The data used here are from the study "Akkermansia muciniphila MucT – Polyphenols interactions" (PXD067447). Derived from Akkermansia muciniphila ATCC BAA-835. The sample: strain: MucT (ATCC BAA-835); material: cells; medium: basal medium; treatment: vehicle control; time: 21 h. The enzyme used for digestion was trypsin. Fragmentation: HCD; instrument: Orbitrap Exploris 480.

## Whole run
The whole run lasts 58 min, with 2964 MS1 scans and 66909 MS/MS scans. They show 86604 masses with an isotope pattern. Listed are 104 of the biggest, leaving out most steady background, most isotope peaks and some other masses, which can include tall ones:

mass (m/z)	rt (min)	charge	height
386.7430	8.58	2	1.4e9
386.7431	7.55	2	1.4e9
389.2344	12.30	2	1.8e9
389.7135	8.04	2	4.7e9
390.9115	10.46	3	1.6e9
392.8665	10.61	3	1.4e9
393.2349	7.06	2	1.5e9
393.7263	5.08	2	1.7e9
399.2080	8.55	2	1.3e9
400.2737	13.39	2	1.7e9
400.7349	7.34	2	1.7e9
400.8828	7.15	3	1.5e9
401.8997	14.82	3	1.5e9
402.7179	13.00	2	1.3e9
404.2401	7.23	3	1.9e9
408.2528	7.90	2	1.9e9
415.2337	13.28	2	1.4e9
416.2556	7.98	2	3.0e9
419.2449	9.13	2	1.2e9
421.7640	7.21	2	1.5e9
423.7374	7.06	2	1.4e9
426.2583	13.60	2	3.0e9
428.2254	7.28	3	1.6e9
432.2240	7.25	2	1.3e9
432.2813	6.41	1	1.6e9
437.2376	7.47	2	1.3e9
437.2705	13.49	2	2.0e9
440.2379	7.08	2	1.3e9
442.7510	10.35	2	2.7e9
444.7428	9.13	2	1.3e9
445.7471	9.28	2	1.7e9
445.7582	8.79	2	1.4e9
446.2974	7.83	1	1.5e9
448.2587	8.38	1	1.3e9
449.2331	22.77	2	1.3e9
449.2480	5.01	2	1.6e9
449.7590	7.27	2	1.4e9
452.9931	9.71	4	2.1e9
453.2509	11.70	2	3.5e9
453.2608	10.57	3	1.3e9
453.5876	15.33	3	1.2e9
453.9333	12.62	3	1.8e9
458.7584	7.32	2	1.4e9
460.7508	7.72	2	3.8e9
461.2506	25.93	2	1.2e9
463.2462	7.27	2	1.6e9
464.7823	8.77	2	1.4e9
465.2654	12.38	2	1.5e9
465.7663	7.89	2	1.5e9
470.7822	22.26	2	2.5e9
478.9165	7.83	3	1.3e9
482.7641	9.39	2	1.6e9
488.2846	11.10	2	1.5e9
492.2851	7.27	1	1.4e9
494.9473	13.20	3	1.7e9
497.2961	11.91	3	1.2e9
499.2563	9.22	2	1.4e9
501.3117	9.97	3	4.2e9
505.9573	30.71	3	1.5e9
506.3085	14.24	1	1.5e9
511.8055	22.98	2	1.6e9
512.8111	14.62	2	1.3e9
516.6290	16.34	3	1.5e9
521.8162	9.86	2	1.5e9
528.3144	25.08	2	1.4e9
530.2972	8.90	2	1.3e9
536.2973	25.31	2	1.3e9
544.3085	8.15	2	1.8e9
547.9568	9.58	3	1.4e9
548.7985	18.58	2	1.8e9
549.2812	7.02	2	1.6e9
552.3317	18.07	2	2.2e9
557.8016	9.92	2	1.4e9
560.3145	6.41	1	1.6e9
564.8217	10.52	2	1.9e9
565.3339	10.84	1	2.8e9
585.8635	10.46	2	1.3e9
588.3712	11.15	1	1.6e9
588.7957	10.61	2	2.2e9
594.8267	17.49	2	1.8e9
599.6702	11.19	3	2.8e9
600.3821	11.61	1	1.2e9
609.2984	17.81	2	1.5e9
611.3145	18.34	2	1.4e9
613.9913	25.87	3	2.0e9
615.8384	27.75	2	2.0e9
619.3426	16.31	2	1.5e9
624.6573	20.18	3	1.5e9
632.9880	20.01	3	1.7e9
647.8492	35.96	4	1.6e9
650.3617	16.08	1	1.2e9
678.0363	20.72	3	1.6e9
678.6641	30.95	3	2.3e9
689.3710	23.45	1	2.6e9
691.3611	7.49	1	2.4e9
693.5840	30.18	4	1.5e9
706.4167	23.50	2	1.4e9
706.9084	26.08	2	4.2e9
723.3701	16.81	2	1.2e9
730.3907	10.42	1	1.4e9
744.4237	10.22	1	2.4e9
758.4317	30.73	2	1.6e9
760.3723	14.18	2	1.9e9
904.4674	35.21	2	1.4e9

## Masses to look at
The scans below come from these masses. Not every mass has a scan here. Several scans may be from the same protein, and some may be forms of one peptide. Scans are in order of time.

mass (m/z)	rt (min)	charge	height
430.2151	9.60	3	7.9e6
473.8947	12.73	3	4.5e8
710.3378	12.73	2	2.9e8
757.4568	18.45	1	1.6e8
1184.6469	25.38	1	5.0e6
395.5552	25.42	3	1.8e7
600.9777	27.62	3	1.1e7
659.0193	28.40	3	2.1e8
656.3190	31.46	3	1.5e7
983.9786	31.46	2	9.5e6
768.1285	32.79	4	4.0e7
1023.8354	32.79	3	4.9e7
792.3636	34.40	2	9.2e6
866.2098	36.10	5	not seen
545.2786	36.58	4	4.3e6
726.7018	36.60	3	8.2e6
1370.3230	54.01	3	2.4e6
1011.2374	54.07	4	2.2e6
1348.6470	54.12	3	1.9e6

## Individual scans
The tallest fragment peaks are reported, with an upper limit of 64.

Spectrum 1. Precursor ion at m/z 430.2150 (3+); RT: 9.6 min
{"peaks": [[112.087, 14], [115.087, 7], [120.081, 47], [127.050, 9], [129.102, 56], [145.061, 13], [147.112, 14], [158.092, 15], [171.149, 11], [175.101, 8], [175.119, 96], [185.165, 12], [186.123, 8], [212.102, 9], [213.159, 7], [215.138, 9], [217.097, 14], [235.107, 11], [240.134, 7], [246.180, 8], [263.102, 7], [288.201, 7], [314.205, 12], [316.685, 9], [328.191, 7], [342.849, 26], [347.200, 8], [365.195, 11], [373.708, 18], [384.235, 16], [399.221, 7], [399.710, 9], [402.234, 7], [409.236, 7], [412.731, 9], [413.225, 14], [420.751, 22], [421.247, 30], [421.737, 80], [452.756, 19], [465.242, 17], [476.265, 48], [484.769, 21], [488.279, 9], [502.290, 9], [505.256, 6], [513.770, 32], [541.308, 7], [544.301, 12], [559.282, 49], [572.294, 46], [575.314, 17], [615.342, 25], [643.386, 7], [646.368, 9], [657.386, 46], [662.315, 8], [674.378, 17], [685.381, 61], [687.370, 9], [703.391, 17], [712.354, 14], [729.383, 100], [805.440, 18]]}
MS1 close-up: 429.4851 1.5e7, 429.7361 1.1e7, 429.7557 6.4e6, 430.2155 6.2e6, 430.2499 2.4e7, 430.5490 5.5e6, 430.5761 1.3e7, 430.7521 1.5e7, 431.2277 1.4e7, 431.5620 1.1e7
Assignment: FDPNQKPDTAR
Estimated probability: 0.99
Protein: Glutamate decarboxylase (Amuc_0372, B2UN99)
Fragment ions: y1 (175.119), y3 (347.200), y5 (559.282), y6 (687.370), y8(2+) (465.242), y9(2+) (513.770), y9(3+) (342.849), b2 (263.102), y1-NH3 (158.092), y7-H2O(2+) (399.221), y7-NH3(2+) (399.710), y9-NH3(2+) (505.256), a2 (235.107), imm(R-NH3) (112.087), imm(F) (120.081)

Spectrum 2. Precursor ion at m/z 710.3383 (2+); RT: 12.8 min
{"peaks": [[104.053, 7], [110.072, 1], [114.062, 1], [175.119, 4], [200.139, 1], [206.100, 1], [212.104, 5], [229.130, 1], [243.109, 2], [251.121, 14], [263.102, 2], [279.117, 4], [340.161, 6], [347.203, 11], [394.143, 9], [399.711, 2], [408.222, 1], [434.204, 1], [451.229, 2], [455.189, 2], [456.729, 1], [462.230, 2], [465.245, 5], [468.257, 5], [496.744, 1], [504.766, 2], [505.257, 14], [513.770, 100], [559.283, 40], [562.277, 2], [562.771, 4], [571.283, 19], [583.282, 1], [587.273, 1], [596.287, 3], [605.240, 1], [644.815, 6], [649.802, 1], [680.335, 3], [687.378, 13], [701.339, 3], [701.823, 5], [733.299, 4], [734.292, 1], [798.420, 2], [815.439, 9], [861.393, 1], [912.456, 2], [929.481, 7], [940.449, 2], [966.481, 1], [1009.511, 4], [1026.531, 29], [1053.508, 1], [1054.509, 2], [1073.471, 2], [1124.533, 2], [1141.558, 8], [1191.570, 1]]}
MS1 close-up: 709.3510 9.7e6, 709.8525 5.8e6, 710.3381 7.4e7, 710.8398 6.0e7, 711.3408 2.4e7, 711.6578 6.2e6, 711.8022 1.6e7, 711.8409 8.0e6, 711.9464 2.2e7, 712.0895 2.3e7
Relative to scan 1, this peptide measures about 131.04 Da heavier. Recurring here: scan 1's y1, y3, y5, y6, y8(2+) and y9(2+). Shifted by that mass: that scan's b2 to 394.143 (b3 here).
Assignment: MFDPNQKPDTAR
Estimated probability: 0.99
Protein: Glutamate decarboxylase (Amuc_0372, B2UN99)
Fragment ions: y1 (175.119), y3 (347.203), y4 (462.230), y5 (559.283), y6 (687.378), y7 (815.439), y7(2+) (408.222), y8 (929.481), y8(2+) (465.245), y9 (1026.531), y9(2+) (513.770), y10 (1141.558), y10(2+) (571.283), y11(2+) (644.815), b2 (279.117), b3 (394.143), b5 (605.240), b6 (733.299), b7 (861.393), b9 (1073.471), y2-NH3 (229.130), y7-NH3(2+) (399.711), y8-NH3 (912.456), y8-NH3(2+) (456.729), y9-NH3 (1009.511), y9-H2O(2+) (504.766), y9-NH3(2+) (505.257), y10-NH3 (1124.533), y10-H2O(2+) (562.277), y10-NH3(2+) (562.771), a2 (251.121), parent-NH3(2+) (701.823), internal-PN (212.104), internal-NQ (243.109), internal-FD (263.102), internal-PNQ (340.161), internal-DPNQ (455.189), internal-PNQK (468.257), internal-PNQKPD (680.335), imm(M) (104.053)

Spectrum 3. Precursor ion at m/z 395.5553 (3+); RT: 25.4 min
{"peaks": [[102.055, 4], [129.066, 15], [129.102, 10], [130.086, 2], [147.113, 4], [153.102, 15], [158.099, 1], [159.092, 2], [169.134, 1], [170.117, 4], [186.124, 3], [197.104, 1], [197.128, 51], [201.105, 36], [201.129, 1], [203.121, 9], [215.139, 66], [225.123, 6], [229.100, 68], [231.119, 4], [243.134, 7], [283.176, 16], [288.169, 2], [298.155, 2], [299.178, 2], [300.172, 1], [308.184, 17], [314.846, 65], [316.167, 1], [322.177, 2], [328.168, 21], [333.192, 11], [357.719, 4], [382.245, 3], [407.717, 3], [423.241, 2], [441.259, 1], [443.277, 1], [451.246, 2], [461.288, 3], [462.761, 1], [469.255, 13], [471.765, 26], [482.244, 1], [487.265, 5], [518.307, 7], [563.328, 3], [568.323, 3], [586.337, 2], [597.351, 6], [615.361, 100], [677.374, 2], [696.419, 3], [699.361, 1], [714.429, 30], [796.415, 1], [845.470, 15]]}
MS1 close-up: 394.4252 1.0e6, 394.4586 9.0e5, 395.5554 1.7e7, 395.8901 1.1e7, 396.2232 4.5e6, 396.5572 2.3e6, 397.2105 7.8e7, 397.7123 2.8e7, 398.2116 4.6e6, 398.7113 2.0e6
Assignment: EIPMVPGKWK
Estimated probability: 0.99
Protein: Glutamate decarboxylase (Amuc_0372, B2UN99)
Fragment ions: y1 (147.113), y2 (333.192), y3 (461.288), y4 (518.307), y5 (615.361), y5(2+) (308.184), y6 (714.429), y6(2+) (357.719), y7 (845.470), y7(2+) (423.241), y8(2+) (471.765), y8(3+) (314.846), b2 (243.134), y1-H2O (129.102), y1-NH3 (130.086), y2-NH3 (316.167), y3-H2O (443.277), b2-H2O (225.123), b3-H2O (322.177), a1 (102.055), a2 (215.139), internal-VP-CO (169.134), internal-GK (186.124), internal-VP (197.128), internal-PM-CO (201.105), internal-PM (229.100), internal-PGK (283.176), internal-PMV (328.168), internal-VPGK (382.245), internal-PGKW (469.255), internal-PMVPG (482.244), imm(W) (159.092)

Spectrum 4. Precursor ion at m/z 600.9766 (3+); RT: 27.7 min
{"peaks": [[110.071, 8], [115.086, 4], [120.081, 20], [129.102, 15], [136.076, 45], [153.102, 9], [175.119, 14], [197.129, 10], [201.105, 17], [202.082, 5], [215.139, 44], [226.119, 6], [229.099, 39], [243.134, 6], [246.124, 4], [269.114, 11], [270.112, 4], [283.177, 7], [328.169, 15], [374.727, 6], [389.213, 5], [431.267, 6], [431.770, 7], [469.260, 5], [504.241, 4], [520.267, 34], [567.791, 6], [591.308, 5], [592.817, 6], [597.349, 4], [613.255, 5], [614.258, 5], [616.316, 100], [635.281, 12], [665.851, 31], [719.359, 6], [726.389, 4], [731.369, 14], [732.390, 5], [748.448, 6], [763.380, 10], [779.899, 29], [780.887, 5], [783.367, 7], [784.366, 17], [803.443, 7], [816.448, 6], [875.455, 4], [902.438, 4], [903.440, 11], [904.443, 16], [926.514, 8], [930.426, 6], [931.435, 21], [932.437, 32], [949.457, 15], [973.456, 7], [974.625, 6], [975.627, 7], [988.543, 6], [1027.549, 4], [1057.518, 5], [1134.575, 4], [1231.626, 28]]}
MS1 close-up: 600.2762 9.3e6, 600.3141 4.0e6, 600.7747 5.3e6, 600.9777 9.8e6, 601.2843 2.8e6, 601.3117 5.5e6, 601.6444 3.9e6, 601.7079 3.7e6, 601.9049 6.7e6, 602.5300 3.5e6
Relative to scan 3, the neutral mass is about 616.26 Da heavier. Recurring here: that scan's b2. Shifted by that mass, divided by the ion's charge: scan 3's y1 to 763.380 (y6 here), y2 to 949.457 (y7 here), y4 to 1134.575 (y9 here), y5 to 1231.626 (y10 here), y5(2+) to 616.316 (y10(2+) here).
Assignment: EIPMVPGKWKMDVDR
Estimated probability: 0.99
Protein: Glutamate decarboxylase (Amuc_0372, B2UN99)
Fragment ions: y1 (175.119), y3 (389.213), y4 (504.241), y5 (635.281), y6 (763.380), y7 (949.457), y9 (1134.575), y9(2+) (567.791), y10 (1231.626), y10(2+) (616.316), y11(2+) (665.851), y12(2+) (731.369), y13(2+) (779.899), y13(3+) (520.267), b2 (243.134), y7-NH3 (932.437), a2 (215.139), internal-VP (197.129), internal-PM-CO (201.105), internal-PM (229.099), internal-PGK (283.177), internal-PMV (328.169), internal-PGKW (469.260), internal-PGKWK (597.349)
Probably co-isolated: GRLGVWFPNR/2 at m/z 601.34, with y5 (719.359), b7 (816.448), y7 (875.455), y8 (988.543), b9 (1027.549)

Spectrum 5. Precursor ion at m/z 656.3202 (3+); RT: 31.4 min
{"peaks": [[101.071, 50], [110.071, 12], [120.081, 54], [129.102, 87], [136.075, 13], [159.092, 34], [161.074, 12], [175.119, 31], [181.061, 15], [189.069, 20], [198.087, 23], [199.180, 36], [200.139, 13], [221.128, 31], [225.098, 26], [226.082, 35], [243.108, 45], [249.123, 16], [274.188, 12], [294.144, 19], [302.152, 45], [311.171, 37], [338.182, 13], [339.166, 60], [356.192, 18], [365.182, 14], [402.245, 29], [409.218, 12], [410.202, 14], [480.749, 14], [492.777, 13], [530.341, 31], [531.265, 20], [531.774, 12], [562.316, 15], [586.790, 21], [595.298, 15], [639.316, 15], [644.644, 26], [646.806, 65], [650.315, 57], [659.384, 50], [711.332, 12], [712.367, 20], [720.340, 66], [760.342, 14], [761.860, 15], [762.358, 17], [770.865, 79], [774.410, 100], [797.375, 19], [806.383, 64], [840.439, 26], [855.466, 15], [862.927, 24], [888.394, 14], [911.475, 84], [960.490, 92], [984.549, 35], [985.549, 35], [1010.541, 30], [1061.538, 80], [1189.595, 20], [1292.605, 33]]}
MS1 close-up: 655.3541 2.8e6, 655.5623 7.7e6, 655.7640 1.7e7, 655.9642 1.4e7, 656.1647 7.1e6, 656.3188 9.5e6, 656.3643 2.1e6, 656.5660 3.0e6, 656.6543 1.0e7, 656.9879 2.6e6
Assignment: QNLATFCQTWDEKQVR
Estimated probability: 0.99
Protein: Glutamate decarboxylase (Amuc_0372, B2UN99)
Fragment ions: y1 (175.119), y2 (274.188), y3 (402.245), y4 (530.341), y5 (659.384), y6 (774.410), y7 (960.490), y7(2+) (480.749), y8 (1061.538), y9 (1189.595), y9(2+) (595.298), y10 (1292.605), y10(2+) (646.806), y11(2+) (720.340), y12(2+) (770.865), y13(2+) (806.383), y14(2+) (862.927), b2 (243.108), b3 (356.192), y9-NH3(2+) (586.790), y11-H2O(2+) (711.332), y12-H2O(2+) (761.860), y12-NH3(2+) (762.358), y13-H2O(2+) (797.375), b2-H2O (225.098), b2-NH3 (226.082), b3-H2O (338.182), b3-NH3 (339.166), b4-H2O (409.218), b4-NH3 (410.202), b7-H2O (760.342), a1 (101.071), parent-H2O(3+) (650.315), internal-TF-CO (221.128), internal-TF (249.123), imm(F) (120.081), imm(W) (159.092)

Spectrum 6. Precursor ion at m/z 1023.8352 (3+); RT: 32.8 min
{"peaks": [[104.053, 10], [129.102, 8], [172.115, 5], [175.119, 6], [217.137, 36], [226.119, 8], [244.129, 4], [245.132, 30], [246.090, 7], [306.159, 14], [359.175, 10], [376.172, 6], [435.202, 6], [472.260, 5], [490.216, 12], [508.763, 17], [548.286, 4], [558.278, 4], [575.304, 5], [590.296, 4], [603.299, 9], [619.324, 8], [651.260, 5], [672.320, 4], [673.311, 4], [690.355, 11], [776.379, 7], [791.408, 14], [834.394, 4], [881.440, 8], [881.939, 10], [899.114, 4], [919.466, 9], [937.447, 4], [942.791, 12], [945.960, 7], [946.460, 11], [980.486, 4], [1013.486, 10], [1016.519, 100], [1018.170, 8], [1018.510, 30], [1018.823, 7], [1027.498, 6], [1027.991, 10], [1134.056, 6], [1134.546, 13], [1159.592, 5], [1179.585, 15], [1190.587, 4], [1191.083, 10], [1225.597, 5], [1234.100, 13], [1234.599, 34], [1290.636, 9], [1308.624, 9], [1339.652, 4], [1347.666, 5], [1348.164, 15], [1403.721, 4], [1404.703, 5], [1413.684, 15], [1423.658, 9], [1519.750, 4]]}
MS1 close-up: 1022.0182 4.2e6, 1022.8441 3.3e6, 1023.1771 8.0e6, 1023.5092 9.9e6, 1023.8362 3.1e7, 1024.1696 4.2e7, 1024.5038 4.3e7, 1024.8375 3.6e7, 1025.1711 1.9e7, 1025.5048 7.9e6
Assignment: MLMNLSINKNMIDKDEYPQTAAIEMR
Estimated probability: 0.50
Competing matches: MLMNISINKNMIDKDEYPQTAAIEMR, probability 0.50
Protein: Glutamate decarboxylase (Amuc_0372, B2UN99)
Fragment ions for the leading candidate: y1 (175.119), y2 (306.159), y3 (435.202), y4 (548.286), y5 (619.324), y6 (690.355), y7 (791.408), y8 (919.466), y9 (1016.519), y9(2+) (508.763), y10 (1179.585), y10(2+) (590.296), y11 (1308.624), y12 (1423.658), y13(2+) (776.379), y21(2+) (1234.100), y23(2+) (1347.666), b2 (245.132), b3 (376.172), b4 (490.216), b5 (603.299), b10 (1159.592), b11 (1290.636), b12 (1403.721), b15(2+) (881.440), b16(2+) (945.960), b17(2+) (1027.498), y21-NH3(2+) (1225.597), b6-H2O (672.320), b6-NH3 (673.311), b16-NH3(2+) (937.447), a2 (217.137), a5 (575.304), internal-PQ (226.119), internal-DK (244.129), internal-MN (246.090), internal-LMN (359.175), internal-LMNL (472.260), imm(M) (104.053), b15(2+) M+1 (881.939), b16(2+) M+1 (946.460), b17(2+) M+1 (1027.991), y21(2+) M+1 (1234.599), y23(2+) M+1 (1348.164)

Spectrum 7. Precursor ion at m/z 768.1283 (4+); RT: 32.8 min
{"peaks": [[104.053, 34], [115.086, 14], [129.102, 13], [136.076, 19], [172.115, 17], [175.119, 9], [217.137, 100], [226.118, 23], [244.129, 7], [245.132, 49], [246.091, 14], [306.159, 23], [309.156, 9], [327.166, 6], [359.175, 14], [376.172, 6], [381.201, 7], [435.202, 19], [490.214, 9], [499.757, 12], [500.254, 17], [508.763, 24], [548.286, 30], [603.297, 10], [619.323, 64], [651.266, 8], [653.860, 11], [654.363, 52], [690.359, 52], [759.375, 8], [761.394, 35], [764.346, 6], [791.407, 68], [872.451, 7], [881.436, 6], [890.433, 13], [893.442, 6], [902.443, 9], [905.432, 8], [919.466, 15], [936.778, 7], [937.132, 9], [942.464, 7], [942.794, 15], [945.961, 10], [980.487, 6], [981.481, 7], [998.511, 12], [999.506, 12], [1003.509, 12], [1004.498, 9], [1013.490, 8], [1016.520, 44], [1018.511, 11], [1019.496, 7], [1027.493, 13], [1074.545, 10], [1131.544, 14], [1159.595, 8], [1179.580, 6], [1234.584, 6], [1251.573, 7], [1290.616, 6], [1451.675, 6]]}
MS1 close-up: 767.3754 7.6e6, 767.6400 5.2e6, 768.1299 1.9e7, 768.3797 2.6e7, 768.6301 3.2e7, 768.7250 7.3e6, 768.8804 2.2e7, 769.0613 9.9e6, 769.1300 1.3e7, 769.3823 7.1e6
Assignment: MLMNLSINKNMIDKDEYPQTAAIEMR
Estimated probability: 0.50
Competing matches: MLMNISINKNMIDKDEYPQTAAIEMR, probability 0.50
Protein: Glutamate decarboxylase (Amuc_0372, B2UN99)
Fragment ions for the leading candidate: y1 (175.119), y2 (306.159), y3 (435.202), y4 (548.286), y5 (619.323), y6 (690.359), y7 (791.407), y8 (919.466), y9 (1016.520), y9(2+) (508.763), y10 (1179.580), y15(2+) (890.433), y24(3+) (942.464), b2 (245.132), b3 (376.172), b4 (490.214), b5 (603.297), b10 (1159.595), b15(2+) (881.436), b16(2+) (945.961), b17(2+) (1027.493), y8-NH3 (902.443), y9-H2O (998.511), y9-H2O(2+) (499.757), y9-NH3(2+) (500.254), a2 (217.137), internal-PQ (226.118), internal-DK (244.129), internal-MN (246.091), internal-PQT-H2O (309.156), internal-PQT (327.166), internal-LMN (359.175), imm(M) (104.053), imm(Y) (136.076), y24(3+) M+1 (942.794), y9-H2O M+1 (999.506)

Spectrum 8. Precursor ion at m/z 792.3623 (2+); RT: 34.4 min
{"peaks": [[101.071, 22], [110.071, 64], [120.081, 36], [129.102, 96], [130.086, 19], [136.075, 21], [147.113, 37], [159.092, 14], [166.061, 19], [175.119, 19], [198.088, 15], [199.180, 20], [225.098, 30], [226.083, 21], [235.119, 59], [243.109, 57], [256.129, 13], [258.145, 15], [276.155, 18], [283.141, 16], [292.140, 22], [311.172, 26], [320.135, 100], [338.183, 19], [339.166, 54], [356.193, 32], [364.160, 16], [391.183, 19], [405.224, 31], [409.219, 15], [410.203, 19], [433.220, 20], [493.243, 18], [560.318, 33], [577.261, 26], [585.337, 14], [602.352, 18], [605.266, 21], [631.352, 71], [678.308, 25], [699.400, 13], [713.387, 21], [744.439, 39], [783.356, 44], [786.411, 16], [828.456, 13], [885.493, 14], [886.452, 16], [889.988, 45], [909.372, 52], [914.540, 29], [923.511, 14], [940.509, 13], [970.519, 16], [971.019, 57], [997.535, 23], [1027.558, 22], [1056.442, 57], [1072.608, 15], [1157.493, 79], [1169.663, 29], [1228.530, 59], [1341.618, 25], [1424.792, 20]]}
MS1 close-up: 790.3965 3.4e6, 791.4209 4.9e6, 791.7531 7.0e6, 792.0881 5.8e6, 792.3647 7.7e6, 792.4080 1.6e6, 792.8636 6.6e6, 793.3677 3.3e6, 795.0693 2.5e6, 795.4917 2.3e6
Relative to scan 5, the neutral mass is about 383.23 Da lighter. Shared peaks include that scan's b2 and b3. Moved by the same mass: that scan's y4 to 147.113 (y1 here), y5 to 276.155 (y2 here), y6 to 391.183 (y3 here), y7 to 577.261 (y4 here), y8 to 678.308 (y5 here).
Assignment: QNLATFCQTWDEK
Estimated probability: 0.99
Protein: Glutamate decarboxylase (Amuc_0372, B2UN99)
Fragment ions: y1 (147.113), y2 (276.155), y3 (391.183), y4 (577.261), y5 (678.308), y7 (909.372), y8 (1056.442), y9 (1157.493), y10 (1228.530), y11 (1341.618), b2 (243.109), b3 (356.193), y1-H2O (129.102), y1-NH3 (130.086), y2-H2O (258.145), b2-H2O (225.098), b2-NH3 (226.083), b3-H2O (338.183), b3-NH3 (339.166), b4-H2O (409.219), b4-NH3 (410.203), a1 (101.071), parent-H2O(2+) (783.356), imm(F) (120.081), imm(W) (159.092)

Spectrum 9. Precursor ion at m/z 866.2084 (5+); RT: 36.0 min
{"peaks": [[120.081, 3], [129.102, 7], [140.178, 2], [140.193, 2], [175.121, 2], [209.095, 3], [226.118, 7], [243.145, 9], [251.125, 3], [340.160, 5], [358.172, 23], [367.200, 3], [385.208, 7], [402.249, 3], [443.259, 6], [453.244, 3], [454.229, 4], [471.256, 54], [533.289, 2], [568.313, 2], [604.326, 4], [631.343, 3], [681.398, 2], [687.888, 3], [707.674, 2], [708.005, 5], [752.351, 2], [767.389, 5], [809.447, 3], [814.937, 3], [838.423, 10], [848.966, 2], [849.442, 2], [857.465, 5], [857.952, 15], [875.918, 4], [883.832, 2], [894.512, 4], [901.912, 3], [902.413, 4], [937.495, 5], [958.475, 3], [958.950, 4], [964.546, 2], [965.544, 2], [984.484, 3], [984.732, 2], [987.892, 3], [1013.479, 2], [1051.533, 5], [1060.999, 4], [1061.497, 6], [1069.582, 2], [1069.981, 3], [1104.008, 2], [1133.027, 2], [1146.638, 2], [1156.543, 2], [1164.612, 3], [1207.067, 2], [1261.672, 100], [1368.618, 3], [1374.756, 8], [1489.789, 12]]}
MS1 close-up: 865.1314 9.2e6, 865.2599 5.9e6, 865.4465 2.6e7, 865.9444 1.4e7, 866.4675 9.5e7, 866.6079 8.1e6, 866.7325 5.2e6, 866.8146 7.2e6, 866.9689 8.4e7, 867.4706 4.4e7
Assignment: MFDPNQKPDTARAENSIFGSPEADNLLPKDEFPDYAMR
Estimated probability: 0.60
Protein: Glutamate decarboxylase (Amuc_0372, B2UN99), if the peptide is right
Fragment ions: y1 (175.121), y6 (752.351), y11 (1368.618), y18(2+) (1060.999), y18(3+) (707.674), y20(2+) (1133.027), b16(2+) (901.912), b20(2+) (1104.008), a2 (251.125), imm(F) (120.081), y18(3+) M+1 (708.005), b16(2+) M+1 (902.413), y18(2+) M+1 (1061.497)
Probably co-isolated: NKDIPLNVAYAMLNR/2 at m/z 866.47, with b2 (243.145), b3 (358.172), y3 (402.249), b4 (471.256), y4 (533.289), b5 (568.313), y5 (604.326), b6 (681.398), y6 (767.389), y7 (838.423), y8 (937.495), b9 (965.544), y9 (1051.533), y11 (1261.672), y12 (1374.756), y13 (1489.789)

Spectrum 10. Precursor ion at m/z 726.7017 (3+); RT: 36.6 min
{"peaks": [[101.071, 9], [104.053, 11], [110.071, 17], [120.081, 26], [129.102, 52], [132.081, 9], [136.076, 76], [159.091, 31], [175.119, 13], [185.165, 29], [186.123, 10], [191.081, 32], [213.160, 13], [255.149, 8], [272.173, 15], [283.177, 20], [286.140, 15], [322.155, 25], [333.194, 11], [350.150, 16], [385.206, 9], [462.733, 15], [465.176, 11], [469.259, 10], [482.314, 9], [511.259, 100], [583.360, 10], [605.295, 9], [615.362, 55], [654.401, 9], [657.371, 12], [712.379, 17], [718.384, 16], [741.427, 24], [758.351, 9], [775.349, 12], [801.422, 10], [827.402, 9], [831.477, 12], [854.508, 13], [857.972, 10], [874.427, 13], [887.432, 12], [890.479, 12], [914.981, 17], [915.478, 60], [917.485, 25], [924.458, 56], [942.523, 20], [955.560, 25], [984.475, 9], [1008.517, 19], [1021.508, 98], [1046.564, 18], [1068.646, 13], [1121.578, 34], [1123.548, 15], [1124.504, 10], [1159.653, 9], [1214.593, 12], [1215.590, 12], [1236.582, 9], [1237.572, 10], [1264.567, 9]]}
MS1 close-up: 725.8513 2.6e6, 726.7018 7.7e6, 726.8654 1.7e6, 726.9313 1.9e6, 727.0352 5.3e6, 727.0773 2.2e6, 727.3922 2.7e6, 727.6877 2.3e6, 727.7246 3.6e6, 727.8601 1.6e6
Against scan 3, the neutral mass is about 993.44 Da heavier. The peaks in common include scan 3's y2 and y5. Moved by the same mass: that scan's b2 to 1236.582 (b9 here).
Assignment: YWDIEMREIPMVPGKWK
Estimated probability: 0.90
Protein: Glutamate decarboxylase (Amuc_0372, B2UN99)
Fragment ions: y2 (333.194), y5 (615.362), y8 (942.523), y15(2+) (914.981), b2 (350.150), b3 (465.176), b9 (1236.582), y1-H2O (129.102), a2 (322.155), internal-PGK (283.177), internal-PGKW (469.259), imm(M) (104.053), imm(Y) (136.076), imm(W) (159.091)

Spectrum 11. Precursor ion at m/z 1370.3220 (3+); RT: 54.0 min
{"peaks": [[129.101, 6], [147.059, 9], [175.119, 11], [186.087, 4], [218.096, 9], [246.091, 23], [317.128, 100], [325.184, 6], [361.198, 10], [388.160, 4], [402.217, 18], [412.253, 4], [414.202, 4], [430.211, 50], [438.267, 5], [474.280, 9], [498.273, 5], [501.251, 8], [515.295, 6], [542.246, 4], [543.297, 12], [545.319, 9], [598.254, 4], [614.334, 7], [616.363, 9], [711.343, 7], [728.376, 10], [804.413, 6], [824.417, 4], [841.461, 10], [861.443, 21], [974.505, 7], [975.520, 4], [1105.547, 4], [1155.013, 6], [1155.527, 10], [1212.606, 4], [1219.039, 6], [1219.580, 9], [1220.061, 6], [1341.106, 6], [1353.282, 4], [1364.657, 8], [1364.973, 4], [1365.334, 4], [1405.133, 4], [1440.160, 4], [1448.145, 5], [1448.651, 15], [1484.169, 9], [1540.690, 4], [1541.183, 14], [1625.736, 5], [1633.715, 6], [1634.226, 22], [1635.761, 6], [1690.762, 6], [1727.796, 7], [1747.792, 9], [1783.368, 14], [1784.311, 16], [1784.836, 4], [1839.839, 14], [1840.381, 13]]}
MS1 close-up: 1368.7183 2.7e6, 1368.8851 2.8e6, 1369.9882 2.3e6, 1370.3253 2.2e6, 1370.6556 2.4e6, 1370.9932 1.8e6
Assignment: C[Propionamide]AAIIANLWNASQNEKPIGCSTIGSSEACMLGGMAALWR
Estimated probability: 0.40
Protein: Glutamate decarboxylase (Amuc_0372, B2UN99), if the peptide is right
Fragment ions: y1 (175.119), y2 (361.198), y3 (474.280), y4 (545.319), y5 (616.363), y7 (804.413), y8 (861.443), y35(2+) (1840.381), b2 (246.091), b3 (317.128), b4 (430.211), b5 (543.297), b6 (614.334), b7 (728.376), b8 (841.461), b11 (1212.606), y28-H2O(2+) (1440.160), y31-H2O(2+) (1625.736), b7-NH3 (711.343), a1 (147.059), a2 (218.096), a4 (402.217), parent-NH3(3+) (1364.657), internal-AN (186.087), internal-IIAN (412.253)

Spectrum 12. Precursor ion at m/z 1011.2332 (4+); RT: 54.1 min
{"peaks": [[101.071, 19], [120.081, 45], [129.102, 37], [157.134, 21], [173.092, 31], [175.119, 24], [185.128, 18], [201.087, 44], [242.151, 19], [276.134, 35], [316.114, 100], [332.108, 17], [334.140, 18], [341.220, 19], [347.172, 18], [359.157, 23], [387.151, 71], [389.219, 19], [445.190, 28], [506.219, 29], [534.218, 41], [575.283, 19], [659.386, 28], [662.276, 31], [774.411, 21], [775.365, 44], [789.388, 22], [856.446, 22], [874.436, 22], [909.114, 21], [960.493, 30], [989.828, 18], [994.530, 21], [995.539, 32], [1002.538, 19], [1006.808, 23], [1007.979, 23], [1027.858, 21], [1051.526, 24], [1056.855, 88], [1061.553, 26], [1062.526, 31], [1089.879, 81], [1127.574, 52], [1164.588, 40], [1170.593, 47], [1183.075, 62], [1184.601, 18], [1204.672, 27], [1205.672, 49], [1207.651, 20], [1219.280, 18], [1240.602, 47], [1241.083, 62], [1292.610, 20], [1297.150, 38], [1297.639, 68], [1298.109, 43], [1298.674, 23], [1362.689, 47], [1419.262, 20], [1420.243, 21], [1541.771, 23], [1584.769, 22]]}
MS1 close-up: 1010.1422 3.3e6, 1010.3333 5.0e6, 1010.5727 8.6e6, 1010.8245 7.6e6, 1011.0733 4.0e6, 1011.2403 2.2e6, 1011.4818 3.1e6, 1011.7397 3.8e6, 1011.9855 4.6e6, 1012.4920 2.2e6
Compared with scan 5, this peptide measures about 2074.96 Da heavier. The peaks in common include scan 5's y1, y5, y6, y7, y8 and y10.
Assignment: AEDAFQLVSDELMLDGNARQNLATFCQTWDEKQVR
Estimated probability: 0.90
Protein: Glutamate decarboxylase (Amuc_0372, B2UN99)
Fragment ions: y1 (175.119), y5 (659.386), y6 (774.411), y7 (960.493), y8 (1061.553), y10 (1292.610), y20(2+) (1183.075), y21(2+) (1240.602), y22(2+) (1297.150), y27(2+) (1584.769), y31(3+) (1219.280), b2 (201.087), b3 (316.114), b4 (387.151), b5 (534.218), b6 (662.276), b7 (775.365), b8 (874.436), a2 (173.092), a4 (359.157), internal-SDE (332.108), internal-DAF (334.140), internal-QLV (341.220), internal-AFQ (347.172), internal-FQL (389.219), imm(Q) (101.071), imm(F) (120.081)

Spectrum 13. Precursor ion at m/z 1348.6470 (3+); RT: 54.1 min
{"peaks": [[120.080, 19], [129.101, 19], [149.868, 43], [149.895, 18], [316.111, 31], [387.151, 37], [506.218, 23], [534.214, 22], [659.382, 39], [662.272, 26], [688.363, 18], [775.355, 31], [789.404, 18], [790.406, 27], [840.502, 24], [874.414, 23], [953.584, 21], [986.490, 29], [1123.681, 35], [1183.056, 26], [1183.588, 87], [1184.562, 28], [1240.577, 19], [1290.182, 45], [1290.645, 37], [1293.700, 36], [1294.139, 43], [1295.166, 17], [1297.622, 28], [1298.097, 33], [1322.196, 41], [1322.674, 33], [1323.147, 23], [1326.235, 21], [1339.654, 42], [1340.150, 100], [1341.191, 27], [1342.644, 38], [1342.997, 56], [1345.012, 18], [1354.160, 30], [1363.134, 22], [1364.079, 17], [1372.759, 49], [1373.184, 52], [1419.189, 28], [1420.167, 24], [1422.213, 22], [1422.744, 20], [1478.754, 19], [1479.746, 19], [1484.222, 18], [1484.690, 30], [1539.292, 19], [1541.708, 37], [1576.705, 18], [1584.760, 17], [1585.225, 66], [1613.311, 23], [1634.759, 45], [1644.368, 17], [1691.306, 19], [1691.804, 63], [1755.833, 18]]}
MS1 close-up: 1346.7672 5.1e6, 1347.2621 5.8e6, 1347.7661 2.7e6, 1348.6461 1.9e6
Assignment: AEDAFQLVSDELMLDGNARQN[Deamidated]LATFCQTWDEKQVR isolated at M+1
Estimated probability: 0.50
Competing matches: AEDAFQLVSDELMLDGN[Deamidated]ARQNLATFCQTWDEKQVR isolated at M+1, probability 0.15; AEDAFQLVSDELMLDGNARQ[Deamidated]NLATFCQTWDEKQVR isolated at M+1, probability 0.15; AEDAFQLVSDELMLDGNARQNLATFCQ[Deamidated]TWDEKQVR isolated at M+1, probability 0.10
Protein: Glutamate decarboxylase (Amuc_0372, B2UN99)
Fragment ions for the leading candidate: y5 (659.382), y22(2+) (1297.622), y23(2+) (1363.134), y25(2+) (1484.222), y26(2+) (1541.708), y27(2+) (1585.225), y28(2+) (1634.759), y29(2+) (1691.306), b3 (316.111), b4 (387.151), b5 (534.214), b6 (662.272), b7 (775.355), b8 (874.414), y27-NH3(2+) (1576.705), a5 (506.218), imm(F) (120.080), y29(2+) M+1 (1691.804)

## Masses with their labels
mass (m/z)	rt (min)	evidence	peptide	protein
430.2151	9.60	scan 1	FDPNQKPDTAR	Glutamate decarboxylase (B2UN99)
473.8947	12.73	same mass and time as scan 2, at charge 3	MFDPNQKPDTAR	Glutamate decarboxylase (B2UN99)
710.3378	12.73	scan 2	MFDPNQKPDTAR	Glutamate decarboxylase (B2UN99)
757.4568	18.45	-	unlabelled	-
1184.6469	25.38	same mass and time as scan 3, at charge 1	EIPMVPGKWK	Glutamate decarboxylase (B2UN99)
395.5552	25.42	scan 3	EIPMVPGKWK	Glutamate decarboxylase (B2UN99)
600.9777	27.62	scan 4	EIPMVPGKWKMDVDR	Glutamate decarboxylase (B2UN99)
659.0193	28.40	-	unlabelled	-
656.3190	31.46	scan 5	QNLATFCQTWDEKQVR	Glutamate decarboxylase (B2UN99)
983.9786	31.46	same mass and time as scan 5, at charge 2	QNLATFCQTWDEKQVR	Glutamate decarboxylase (B2UN99)
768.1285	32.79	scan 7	MLMNLSINKNMIDKDEYPQTAAIEMR (I or L uncertain)	Glutamate decarboxylase (B2UN99)
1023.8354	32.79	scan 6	MLMNLSINKNMIDKDEYPQTAAIEMR (I or L uncertain)	Glutamate decarboxylase (B2UN99)
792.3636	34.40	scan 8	QNLATFCQTWDEK	Glutamate decarboxylase (B2UN99)
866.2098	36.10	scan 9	MFDPNQKPDTARAENSIFGSPEADNLLPKDEFPDYAMR (uncertain)	Glutamate decarboxylase (B2UN99), if the peptide is right
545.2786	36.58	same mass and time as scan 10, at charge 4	YWDIEMREIPMVPGKWK	Glutamate decarboxylase (B2UN99)
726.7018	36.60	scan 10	YWDIEMREIPMVPGKWK	Glutamate decarboxylase (B2UN99)
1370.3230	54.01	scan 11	C[Propionamide]AAIIANLWNASQNEKPIGCSTIGSSEACMLGGMAALWR (only a guess)	Glutamate decarboxylase (B2UN99), if the peptide is right
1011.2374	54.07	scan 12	AEDAFQLVSDELMLDGNARQNLATFCQTWDEKQVR	Glutamate decarboxylase (B2UN99)
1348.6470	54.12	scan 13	AEDAFQLVSDELMLDGNARQN[Deamidated]LATFCQTWDEKQVR isolated at M+1 (uncertain)	Glutamate decarboxylase (B2UN99)

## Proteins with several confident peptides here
- Scans 1, 2, 3, 4, 5, 6, 7, 8, 10, 12 and 13: 9 peptides of Glutamate decarboxylase (Amuc_0372, B2UN99). These scans cover residues 1-12, 39-99 and 170-191 of its 466 residues. Scans 9 and 11 may belong here too.